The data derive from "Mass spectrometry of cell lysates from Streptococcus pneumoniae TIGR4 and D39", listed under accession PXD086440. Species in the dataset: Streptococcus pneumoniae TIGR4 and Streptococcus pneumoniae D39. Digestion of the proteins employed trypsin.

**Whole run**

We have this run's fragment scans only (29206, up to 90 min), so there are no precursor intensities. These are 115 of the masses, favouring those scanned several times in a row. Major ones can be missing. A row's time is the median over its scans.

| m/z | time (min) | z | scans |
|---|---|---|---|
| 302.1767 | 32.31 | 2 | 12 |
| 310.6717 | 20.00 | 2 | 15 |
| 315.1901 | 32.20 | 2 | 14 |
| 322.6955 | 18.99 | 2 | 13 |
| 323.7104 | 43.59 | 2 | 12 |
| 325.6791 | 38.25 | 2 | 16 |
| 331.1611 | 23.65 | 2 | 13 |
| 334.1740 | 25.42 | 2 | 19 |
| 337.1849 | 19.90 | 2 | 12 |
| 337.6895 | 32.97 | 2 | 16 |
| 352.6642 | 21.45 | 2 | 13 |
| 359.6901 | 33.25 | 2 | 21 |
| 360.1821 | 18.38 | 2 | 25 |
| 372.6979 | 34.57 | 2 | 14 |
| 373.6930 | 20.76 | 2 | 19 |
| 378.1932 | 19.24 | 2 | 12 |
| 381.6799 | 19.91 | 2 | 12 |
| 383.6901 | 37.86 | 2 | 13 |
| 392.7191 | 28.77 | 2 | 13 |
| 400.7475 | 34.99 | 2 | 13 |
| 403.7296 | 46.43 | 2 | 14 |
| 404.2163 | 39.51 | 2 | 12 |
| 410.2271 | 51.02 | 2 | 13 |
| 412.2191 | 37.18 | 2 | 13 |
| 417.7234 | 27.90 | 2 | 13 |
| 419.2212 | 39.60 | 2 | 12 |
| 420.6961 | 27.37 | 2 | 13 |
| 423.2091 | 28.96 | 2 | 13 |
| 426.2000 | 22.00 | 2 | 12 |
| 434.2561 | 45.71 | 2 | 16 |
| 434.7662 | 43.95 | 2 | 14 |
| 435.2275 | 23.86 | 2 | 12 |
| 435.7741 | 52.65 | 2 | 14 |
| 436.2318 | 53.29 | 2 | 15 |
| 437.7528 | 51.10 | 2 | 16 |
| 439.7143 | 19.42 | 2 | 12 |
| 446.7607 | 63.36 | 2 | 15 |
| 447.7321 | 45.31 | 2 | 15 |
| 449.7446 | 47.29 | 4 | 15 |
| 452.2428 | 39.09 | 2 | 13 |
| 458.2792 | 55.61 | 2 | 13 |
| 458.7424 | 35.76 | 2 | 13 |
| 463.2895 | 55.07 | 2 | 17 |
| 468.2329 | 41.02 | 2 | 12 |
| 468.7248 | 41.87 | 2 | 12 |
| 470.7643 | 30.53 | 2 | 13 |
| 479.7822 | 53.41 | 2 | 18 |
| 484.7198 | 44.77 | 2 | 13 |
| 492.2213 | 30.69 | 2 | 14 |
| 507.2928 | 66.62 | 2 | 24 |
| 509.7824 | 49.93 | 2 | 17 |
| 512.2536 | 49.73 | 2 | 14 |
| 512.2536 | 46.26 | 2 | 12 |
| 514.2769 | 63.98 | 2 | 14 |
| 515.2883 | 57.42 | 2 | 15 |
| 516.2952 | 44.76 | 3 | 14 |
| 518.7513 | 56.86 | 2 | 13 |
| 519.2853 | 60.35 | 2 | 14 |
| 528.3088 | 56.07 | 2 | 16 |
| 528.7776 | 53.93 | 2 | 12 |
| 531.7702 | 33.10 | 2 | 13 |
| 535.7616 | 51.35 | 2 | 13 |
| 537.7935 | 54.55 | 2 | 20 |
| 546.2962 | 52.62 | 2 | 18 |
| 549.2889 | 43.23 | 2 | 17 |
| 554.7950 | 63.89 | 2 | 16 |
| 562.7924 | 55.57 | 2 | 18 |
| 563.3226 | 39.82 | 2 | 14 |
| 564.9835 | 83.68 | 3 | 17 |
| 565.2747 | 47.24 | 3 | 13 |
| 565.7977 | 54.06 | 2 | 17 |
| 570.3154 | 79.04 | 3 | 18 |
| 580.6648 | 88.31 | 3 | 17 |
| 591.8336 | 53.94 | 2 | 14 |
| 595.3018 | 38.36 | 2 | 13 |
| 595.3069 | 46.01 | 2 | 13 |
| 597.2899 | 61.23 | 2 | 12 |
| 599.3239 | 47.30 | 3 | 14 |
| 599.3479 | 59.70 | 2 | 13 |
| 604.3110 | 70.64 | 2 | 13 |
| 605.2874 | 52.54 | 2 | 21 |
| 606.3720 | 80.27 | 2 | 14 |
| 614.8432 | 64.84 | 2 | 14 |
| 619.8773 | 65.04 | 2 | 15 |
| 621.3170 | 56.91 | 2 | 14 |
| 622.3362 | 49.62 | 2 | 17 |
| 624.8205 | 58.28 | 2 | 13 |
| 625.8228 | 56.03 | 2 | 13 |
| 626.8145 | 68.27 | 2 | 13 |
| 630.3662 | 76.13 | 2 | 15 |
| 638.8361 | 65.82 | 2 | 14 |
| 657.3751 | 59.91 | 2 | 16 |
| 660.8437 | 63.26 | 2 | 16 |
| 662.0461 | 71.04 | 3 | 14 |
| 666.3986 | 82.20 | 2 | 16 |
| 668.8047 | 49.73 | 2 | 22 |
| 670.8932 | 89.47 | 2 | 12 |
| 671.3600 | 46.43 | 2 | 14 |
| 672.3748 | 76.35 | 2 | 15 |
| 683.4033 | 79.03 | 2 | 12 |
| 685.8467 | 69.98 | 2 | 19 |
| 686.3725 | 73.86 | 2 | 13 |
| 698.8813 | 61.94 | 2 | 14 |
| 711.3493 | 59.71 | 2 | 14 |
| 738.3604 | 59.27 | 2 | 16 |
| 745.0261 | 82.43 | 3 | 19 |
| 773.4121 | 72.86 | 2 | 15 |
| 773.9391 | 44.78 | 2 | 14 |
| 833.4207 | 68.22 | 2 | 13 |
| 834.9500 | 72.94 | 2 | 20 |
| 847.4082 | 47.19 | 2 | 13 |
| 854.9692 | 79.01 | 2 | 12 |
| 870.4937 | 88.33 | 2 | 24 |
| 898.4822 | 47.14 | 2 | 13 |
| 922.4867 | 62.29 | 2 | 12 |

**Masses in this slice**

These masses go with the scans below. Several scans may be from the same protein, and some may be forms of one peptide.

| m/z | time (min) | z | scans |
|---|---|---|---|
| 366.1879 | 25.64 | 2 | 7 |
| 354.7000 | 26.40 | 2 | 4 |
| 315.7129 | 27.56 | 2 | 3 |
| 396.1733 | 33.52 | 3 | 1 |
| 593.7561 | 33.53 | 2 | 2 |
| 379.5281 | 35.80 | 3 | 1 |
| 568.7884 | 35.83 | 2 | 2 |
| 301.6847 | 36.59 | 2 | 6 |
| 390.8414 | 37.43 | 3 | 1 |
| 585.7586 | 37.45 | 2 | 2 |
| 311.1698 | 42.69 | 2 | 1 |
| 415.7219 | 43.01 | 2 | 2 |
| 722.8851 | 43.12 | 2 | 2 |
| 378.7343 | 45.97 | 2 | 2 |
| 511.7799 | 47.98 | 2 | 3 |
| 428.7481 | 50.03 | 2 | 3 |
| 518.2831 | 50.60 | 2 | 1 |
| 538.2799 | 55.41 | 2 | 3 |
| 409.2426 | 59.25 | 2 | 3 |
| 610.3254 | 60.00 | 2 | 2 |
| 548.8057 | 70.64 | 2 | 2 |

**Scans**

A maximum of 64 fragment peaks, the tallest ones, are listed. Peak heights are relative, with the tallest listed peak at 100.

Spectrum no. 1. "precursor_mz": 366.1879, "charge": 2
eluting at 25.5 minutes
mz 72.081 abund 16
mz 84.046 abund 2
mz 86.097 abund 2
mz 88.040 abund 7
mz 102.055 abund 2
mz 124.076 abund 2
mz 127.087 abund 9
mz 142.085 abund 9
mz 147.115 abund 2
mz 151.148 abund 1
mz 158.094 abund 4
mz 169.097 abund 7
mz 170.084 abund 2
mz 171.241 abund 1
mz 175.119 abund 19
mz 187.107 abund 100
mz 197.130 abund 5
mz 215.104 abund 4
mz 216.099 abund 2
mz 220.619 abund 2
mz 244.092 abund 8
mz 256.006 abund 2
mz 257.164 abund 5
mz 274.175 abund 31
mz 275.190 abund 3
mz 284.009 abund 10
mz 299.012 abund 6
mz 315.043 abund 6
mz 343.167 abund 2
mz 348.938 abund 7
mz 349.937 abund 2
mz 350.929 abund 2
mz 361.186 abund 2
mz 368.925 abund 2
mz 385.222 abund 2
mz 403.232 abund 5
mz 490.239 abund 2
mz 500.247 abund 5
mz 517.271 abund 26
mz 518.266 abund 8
Peak labels: -
Best hit: no confident match

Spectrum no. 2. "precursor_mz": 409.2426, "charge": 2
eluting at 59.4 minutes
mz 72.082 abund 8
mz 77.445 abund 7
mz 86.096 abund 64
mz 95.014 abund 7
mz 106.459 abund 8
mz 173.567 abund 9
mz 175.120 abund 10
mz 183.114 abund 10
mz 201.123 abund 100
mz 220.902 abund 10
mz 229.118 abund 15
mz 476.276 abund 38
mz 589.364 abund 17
Peak labels: 175.120 [y1], 476.276 [y4], 589.364 [y5], 229.118 [b2], 201.123 [a2], 86.096 [imm L/I]
Best hit: DLISLTR
Confidence: good, 95%
Could also be: none in contention

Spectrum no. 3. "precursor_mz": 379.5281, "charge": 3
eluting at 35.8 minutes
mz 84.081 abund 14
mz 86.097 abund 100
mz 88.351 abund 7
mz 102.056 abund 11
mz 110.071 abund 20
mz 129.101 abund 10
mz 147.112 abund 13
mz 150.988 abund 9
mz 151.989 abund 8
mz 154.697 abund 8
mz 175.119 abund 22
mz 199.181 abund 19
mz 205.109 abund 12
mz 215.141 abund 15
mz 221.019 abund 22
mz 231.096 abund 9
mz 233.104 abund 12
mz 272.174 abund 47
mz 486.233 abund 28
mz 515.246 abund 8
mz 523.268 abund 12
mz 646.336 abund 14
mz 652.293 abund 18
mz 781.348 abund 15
Peak labels: 175.119 [y1], 272.174 [y2], 523.268 [y4], 781.348 [y6], 199.181 [a2], 86.097 [imm L/I], 102.056 [imm E], 110.071 [imm H]
Best hit: IIEEENHPR
Confidence: good, 95%
Could also be: none in contention

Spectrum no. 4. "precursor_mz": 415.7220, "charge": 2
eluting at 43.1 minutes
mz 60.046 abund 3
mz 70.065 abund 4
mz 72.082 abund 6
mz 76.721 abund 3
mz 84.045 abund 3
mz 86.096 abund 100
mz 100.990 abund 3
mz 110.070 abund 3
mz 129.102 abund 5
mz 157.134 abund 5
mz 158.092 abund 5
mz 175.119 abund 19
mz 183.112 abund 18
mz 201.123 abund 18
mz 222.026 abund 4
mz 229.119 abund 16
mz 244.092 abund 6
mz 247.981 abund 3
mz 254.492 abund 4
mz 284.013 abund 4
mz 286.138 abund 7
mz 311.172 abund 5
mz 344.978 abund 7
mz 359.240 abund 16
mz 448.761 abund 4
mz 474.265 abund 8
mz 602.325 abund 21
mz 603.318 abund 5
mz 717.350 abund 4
Peak labels: 175.119 [y1], 602.325 [y5], 717.350 [y6], 229.119 [b2], 158.092 [y1-NH3], 201.123 [a2], 244.092 [int NE], 84.045 [imm E-H2O], 86.096 [imm L/I]
Best hit: LDLANER
Confidence: speculative, 30%
Could also be: LDQIGER (speculative, 25%); none of these (tentative, 45%)

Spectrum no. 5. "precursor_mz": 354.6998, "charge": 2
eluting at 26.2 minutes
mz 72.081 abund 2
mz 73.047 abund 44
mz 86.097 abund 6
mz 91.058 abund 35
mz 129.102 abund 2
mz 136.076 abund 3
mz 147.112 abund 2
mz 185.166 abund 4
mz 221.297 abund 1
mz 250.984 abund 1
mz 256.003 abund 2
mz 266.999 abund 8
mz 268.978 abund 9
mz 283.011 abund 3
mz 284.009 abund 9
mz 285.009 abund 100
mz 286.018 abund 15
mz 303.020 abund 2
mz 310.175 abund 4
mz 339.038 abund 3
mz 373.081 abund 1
Peak labels: -
Best hit: unassigned

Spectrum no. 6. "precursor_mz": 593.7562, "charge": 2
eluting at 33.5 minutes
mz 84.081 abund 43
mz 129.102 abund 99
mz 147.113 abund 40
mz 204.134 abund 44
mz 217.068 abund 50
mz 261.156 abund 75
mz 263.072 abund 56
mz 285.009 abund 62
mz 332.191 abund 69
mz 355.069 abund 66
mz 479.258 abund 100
Peak labels: 147.113 [y1], 204.134 [y2], 261.156 [y3], 332.191 [y4], 479.258 [y5], 263.072 [b2], 129.102 [y1-H2O], 84.081 [imm K-NH3]
Best hit: M[Oxidation]DSDDKFAGGK
Confidence: firm, 99%
Could also be: none in contention

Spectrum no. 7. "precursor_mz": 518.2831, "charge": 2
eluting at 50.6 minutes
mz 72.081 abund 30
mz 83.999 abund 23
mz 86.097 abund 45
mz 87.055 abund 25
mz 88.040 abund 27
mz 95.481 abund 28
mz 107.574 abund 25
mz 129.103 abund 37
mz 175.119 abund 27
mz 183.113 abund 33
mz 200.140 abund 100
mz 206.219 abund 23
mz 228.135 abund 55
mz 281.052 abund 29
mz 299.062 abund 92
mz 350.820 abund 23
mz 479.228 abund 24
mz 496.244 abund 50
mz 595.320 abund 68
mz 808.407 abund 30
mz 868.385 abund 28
Peak labels: 175.119 [y1], 496.244 [y4], 595.320 [y5], 228.135 [b2], 479.228 [y4-NH3], 87.055 [a1], 200.140 [a2], 72.081 [imm V], 86.097 [imm L/I]
Best hit: NLNVVYASR
Confidence: firm, 98%
Could also be: none in contention

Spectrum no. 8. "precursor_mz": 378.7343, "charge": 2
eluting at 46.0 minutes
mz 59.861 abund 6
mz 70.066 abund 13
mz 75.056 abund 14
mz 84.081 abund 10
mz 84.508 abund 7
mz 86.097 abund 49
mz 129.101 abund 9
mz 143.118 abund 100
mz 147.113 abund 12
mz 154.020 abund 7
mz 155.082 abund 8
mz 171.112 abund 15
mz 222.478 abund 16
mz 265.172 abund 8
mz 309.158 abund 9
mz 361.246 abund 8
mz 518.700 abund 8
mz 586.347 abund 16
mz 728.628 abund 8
Peak labels: 147.113 [y1], 361.246 [y3], 265.172 [y5²⁺], 586.347 [y6], 171.112 [b2], 129.101 [y1-H2O], 143.118 [a2], 155.082 [int GP], 70.066 [imm P], 84.081 [imm K-NH3], 86.097 [imm L/I]
Best hit: GIGPATIK
Confidence: firm, 98%
Could also be: none in contention

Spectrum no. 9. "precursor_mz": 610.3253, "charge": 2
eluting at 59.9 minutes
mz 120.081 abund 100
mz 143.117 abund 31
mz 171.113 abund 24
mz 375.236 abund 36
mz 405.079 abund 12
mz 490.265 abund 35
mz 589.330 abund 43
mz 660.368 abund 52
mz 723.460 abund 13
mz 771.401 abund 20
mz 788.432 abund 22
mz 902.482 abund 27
Peak labels: 375.236 [y3], 490.265 [y4], 589.330 [y5], 660.368 [y6], 788.432 [y7], 902.482 [y8], 171.113 [b2], 771.401 [y7-NH3], 143.117 [a2], 120.081 [imm F]
Best hit: VAFNQAVDSIR
Confidence: firm, 99%
Could also be: none in contention

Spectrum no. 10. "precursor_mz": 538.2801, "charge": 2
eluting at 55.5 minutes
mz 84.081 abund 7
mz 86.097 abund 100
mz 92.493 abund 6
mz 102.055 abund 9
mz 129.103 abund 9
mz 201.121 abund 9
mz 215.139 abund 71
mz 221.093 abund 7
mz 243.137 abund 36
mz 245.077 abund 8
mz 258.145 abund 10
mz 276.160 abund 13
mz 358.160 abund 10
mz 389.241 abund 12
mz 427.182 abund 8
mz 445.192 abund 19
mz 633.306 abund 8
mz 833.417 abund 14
Peak labels: 276.160 [y2], 389.241 [y3], 633.306 [y5], 833.417 [y7], 243.137 [b2], 129.103 [y1-H2O], 258.145 [y2-H2O], 215.139 [a2], 245.077 [int DE], 358.160 [int LDE], 445.192 [int ESLD], 84.081 [imm K-NH3], 86.097 [imm L/I], 102.055 [imm E]
Best hit: LESLDEIEK
Confidence: firm, 99%
Could also be: none in contention

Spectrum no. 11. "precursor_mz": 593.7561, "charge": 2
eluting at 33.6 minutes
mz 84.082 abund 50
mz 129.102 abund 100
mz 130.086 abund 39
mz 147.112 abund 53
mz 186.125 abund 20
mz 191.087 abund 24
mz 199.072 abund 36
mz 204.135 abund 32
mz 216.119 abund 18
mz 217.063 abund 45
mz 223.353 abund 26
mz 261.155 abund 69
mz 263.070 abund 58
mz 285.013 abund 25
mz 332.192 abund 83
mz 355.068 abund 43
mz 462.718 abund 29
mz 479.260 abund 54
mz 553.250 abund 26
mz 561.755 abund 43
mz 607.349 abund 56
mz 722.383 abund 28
Same precursor as scan 6 and at about the same time. The peaks in common include scan 6's b2, y1, y2, y3, y4 and y5.
Peak labels: 147.112 [y1], 204.135 [y2], 261.155 [y3], 332.192 [y4], 479.260 [y5], 607.349 [y6], 722.383 [y7], 462.718 [y9²⁺], 263.070 [b2], 129.102 [y1-H2O], 130.086 [y1-NH3], 186.125 [y2-H2O], 199.072 [b2-CH4SO], 561.755 [p-CH4SO²⁺], 84.082 [imm K-NH3]
Best hit: M[Oxidation]DSDDKFAGGK
Confidence: firm, 99%
Could also be: none in contention

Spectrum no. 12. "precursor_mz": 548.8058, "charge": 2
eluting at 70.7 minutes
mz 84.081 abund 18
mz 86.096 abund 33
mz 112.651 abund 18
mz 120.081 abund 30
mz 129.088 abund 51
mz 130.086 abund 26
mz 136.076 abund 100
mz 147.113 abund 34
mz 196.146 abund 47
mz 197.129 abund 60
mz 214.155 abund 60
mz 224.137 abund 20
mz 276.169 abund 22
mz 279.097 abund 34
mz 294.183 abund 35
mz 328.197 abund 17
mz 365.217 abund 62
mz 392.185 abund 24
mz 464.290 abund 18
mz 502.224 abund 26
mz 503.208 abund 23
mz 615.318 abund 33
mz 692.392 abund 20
Peak labels: 147.113 [y1], 294.183 [y2], 365.217 [y3], 464.290 [y4], 692.392 [y6], 130.086 [y1-NH3], 276.169 [y2-H2O], 224.137 [b2-H2O], 502.224 [b4-H2O], 503.208 [b4-NH3], 615.318 [b5-H2O], 214.155 [a2], 279.097 [int YD], 392.185 [int IYD], 84.081 [imm K-NH3], 86.096 [imm L/I], 120.081 [imm F], 136.076 [imm Y]
Best hit: QIYDLVAFK
Confidence: firm, 99%
Could also be: none in contention

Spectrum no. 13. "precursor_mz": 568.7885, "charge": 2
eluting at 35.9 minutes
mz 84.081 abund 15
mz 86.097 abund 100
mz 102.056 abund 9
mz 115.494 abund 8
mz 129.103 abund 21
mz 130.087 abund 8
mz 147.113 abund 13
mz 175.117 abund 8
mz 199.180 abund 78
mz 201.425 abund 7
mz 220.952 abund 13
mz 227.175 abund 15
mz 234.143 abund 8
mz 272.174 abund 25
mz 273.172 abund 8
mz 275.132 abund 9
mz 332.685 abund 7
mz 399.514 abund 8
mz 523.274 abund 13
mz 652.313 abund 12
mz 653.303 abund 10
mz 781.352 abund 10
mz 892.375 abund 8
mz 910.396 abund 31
Same neutral mass as scan 3, in a different charge state and at about the same time. Recurring here: that scan's y1, y2, y4 and y6.
Peak labels: 175.117 [y1], 272.174 [y2], 523.274 [y4], 652.313 [y5], 781.352 [y6], 910.396 [y7], 227.175 [b2], 892.375 [y7-H2O], 199.180 [a2], 86.097 [imm L/I], 102.056 [imm E]
Best hit: IIEEENHPR
Confidence: firm, 99%
Could also be: none in contention

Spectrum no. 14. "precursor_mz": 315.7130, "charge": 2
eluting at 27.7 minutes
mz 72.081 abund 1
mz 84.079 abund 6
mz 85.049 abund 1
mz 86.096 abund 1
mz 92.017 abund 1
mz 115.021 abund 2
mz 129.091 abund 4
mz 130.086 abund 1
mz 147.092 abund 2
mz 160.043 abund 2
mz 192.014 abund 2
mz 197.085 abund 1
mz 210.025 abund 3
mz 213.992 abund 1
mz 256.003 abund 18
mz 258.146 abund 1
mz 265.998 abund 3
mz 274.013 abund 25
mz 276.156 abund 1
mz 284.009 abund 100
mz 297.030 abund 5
Peak labels: -
Best hit: none found

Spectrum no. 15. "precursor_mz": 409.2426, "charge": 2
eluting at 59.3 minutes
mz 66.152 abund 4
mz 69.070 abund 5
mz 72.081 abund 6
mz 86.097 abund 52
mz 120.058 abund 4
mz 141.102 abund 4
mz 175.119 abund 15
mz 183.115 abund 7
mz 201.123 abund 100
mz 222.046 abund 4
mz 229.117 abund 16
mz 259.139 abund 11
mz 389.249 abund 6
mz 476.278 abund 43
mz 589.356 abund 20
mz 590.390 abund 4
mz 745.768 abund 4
Same precursor as scan 2 and at about the same time. Recurring here: that scan's b2, y1, y4 and y5.
Peak labels: 175.119 [y1], 389.249 [y3], 476.278 [y4], 589.356 [y5], 229.117 [b2], 259.139 [y2-NH3], 201.123 [a2], 86.097 [imm L/I]
Best hit: DLISLTR
Confidence: firm, 98%
Could also be: none in contention

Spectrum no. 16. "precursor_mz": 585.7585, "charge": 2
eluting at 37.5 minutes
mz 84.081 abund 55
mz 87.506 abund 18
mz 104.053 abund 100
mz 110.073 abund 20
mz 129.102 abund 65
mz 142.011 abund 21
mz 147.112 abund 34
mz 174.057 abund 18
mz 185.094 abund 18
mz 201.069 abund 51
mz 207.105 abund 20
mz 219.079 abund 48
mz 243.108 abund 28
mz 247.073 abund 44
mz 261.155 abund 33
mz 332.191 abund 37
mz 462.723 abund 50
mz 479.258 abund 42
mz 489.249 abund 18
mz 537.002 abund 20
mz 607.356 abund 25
Against scan 11, this peptide measures about 16.00 Da lighter. Recurring here: that scan's y1, y3, y4, y5, y6 and y9²⁺. Shifted by that mass: that scan's b2 to 247.073.
Peak labels: 147.112 [y1], 261.155 [y3], 332.191 [y4], 479.258 [y5], 607.356 [y6], 462.723 [y9²⁺], 247.073 [b2], 129.102 [y1-H2O], 219.079 [a2], 84.081 [imm K-NH3], 104.053 [imm M]
Best hit: MDSDDKFAGGK
Confidence: firm, 99%
Could also be: none in contention

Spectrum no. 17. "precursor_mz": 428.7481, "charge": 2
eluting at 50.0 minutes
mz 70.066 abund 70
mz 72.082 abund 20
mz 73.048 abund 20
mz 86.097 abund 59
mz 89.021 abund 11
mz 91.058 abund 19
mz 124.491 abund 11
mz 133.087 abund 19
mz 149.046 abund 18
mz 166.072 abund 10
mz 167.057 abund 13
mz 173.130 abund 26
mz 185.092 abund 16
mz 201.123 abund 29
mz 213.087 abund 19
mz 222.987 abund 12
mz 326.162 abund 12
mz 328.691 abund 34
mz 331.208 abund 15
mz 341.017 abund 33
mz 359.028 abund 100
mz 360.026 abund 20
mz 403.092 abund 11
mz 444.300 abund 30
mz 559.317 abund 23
Peak labels: 331.208 [y3], 444.300 [y4], 559.317 [y5], 328.691 [y6²⁺], 201.123 [b2], 173.130 [a2], 185.092 [int SP], 213.087 [int PD], 70.066 [imm P], 72.082 [imm V], 86.097 [imm L/I]
Best hit: LSPDLVGR
Confidence: firm, 99%
Could also be: none in contention

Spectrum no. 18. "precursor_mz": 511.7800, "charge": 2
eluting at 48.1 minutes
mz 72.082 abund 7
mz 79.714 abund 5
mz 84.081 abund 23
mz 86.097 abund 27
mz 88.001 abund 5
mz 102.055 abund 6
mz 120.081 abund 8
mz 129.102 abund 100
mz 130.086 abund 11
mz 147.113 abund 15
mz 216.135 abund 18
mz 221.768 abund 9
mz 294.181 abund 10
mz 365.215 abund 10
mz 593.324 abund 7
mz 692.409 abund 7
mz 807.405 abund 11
Peak labels: 147.113 [y1], 294.181 [y2], 365.215 [y3], 593.324 [y5], 692.409 [y6], 216.135 [b2], 129.102 [y1-H2O], 130.086 [y1-NH3], 72.082 [imm V], 84.081 [imm K-NH3], 102.055 [imm E], 120.081 [imm F]
Best hit: SKDVVEAFK
Confidence: firm, 99%
Could also be: none in contention

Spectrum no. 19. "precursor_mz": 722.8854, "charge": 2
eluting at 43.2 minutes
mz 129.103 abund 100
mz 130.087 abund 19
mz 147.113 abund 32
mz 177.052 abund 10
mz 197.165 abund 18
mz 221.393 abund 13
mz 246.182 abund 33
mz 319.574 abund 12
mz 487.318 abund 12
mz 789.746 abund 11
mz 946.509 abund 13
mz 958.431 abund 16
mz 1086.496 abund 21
Peak labels: 147.113 [y1], 246.182 [y2], 487.318 [y4], 958.431 [b8], 1086.496 [b9], 129.103 [y1-H2O], 130.087 [y1-NH3]
Best hit: KIEQDQSEQIVK
Confidence: good, 90%
Could also be: none in contention

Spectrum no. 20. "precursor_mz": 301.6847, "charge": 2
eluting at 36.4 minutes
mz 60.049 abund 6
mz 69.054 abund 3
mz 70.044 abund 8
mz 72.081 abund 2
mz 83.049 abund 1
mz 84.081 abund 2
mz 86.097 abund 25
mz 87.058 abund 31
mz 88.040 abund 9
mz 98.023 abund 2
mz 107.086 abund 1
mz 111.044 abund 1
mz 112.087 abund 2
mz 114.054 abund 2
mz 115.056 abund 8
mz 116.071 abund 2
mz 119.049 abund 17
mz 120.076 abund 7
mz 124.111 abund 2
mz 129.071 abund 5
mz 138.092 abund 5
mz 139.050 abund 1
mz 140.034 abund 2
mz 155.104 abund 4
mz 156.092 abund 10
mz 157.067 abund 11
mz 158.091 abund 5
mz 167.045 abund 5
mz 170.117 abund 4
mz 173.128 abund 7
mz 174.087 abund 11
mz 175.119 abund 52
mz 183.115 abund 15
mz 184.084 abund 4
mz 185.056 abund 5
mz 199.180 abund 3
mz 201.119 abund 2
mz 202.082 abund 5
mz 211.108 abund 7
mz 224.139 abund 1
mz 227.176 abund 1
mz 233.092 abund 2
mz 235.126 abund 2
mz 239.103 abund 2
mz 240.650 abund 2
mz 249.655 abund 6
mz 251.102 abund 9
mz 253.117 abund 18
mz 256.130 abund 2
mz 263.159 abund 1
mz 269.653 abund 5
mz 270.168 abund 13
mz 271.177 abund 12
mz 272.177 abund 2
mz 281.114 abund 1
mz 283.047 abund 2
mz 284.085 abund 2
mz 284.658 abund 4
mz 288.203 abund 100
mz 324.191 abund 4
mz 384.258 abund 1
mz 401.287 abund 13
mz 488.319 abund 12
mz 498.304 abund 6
Peak labels: -
Best hit: no confident match

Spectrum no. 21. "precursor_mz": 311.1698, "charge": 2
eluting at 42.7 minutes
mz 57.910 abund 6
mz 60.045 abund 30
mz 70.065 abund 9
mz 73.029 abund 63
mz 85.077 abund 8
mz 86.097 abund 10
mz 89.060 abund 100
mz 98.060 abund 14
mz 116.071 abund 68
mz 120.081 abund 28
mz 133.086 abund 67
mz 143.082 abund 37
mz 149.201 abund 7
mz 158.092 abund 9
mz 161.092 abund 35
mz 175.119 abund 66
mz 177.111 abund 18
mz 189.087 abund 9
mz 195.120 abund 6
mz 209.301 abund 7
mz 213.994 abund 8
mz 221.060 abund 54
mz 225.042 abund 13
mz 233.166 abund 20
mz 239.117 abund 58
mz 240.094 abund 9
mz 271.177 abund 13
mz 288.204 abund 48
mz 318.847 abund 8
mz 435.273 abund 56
Peak labels: -
Best hit: unknown

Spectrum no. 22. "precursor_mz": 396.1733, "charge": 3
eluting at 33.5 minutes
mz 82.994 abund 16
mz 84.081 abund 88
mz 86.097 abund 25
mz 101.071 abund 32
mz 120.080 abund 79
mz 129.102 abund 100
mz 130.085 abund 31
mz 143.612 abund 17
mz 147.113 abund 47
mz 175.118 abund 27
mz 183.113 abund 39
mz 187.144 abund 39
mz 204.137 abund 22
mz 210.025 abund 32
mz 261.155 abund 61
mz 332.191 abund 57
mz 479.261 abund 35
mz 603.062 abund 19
Same neutral mass as scan 6, at another charge and at about the same time. The peaks in common include that scan's y1, y2, y3, y4 and y5.
Peak labels: 147.113 [y1], 204.137 [y2], 261.155 [y3], 332.191 [y4], 479.261 [y5], 129.102 [y1-H2O], 130.085 [y1-NH3], 84.081 [imm K-NH3], 120.080 [imm F]
Best hit: M[Oxidation]DSDDKFAGGK
Confidence: firm, 99%
Could also be: none in contention

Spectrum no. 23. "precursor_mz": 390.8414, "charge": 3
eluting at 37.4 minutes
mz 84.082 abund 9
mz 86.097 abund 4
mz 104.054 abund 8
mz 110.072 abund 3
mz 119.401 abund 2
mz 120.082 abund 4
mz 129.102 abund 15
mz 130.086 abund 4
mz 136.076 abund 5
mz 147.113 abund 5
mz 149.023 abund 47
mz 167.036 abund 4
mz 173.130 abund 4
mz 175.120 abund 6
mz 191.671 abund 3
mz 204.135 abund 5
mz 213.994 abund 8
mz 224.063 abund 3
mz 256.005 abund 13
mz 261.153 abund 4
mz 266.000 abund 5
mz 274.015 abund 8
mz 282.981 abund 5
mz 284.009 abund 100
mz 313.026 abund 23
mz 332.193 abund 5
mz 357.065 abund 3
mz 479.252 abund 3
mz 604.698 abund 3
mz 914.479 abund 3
The same neutral mass as scan 16, in a different charge state and at about the same time. Recurring here: scan 16's y1, y3, y4 and y5.
Peak labels: 147.113 [y1], 204.135 [y2], 261.153 [y3], 332.193 [y4], 479.252 [y5], 129.102 [y1-H2O], 130.086 [y1-NH3], 84.082 [imm K-NH3], 104.054 [imm M], 120.082 [imm F]
Best hit: MDSDDKFAGGK
Confidence: good, 90%
Could also be: none in contention

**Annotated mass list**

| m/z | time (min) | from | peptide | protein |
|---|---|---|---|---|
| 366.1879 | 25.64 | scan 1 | unknown | - |
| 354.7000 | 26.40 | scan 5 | unknown | - |
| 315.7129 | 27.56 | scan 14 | unknown | - |
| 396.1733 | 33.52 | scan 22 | M[Oxidation]DSDDKFAGGK | Tagatose-6-phosphate kinase (A0A0H2ZPQ7) |
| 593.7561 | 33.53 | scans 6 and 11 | M[Oxidation]DSDDKFAGGK | Tagatose-6-phosphate kinase (A0A0H2ZPQ7) |
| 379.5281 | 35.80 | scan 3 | IIEEENHPR | licD2 |
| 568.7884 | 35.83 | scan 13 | IIEEENHPR | licD2 |
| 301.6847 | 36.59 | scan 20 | unknown | - |
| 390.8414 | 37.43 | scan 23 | MDSDDKFAGGK | Tagatose-6-phosphate kinase (A0A0H2ZPQ7) |
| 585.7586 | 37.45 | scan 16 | MDSDDKFAGGK | Tagatose-6-phosphate kinase (A0A0H2ZPQ7) |
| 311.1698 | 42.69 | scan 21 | unknown | - |
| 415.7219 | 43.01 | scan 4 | LDLANER (only a guess) | - |
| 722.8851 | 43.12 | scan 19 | KIEQDQSEQIVK | pgdA |
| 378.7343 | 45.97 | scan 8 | GIGPATIK | Helicase (A0A0H2ZMK3) |
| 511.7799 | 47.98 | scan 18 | SKDVVEAFK | a variant or close relative of Tagatose-6-phosphate kinase (A0A0H2ZPQ7) |
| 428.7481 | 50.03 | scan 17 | LSPDLVGR | Uncharacterized protein (A0A0H2URC5) |
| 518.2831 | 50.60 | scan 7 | NLNVVYASR | Uncharacterized protein (A0A0H2URC5) |
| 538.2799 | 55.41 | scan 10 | LESLDEIEK | Tagatose-6-phosphate kinase (A0A0H2ZPQ7) |
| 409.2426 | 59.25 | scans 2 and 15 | DLISLTR | Tagatose-6-phosphate kinase (A0A0H2ZPQ7) |
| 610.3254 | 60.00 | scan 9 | VAFNQAVDSIR | Alcohol dehydrogenase (A0A0H2ZPZ1) |
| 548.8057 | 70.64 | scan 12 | QIYDLVAFK | pgdA |

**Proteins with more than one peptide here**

- Scans 2, 6, 10, 11, 15, 16, 18, 22 and 23: 4 peptides of Tagatose-6-phosphate kinase (SPD_0772, A0A0H2ZPQ7) or of its close relatives.
- Scans 7 and 17: 2 peptides of Uncharacterized protein (SP_1793, A0A0H2URC5). These scans cover residues 31-38 and 61-69 of its 191 residues.
- Scans 12 and 19: 2 peptides of Peptidoglycan-N-acetylglucosamine deacetylase (pgdA, Q8DP63). These scans cover residues 133-141 and 190-201 of its 463 residues.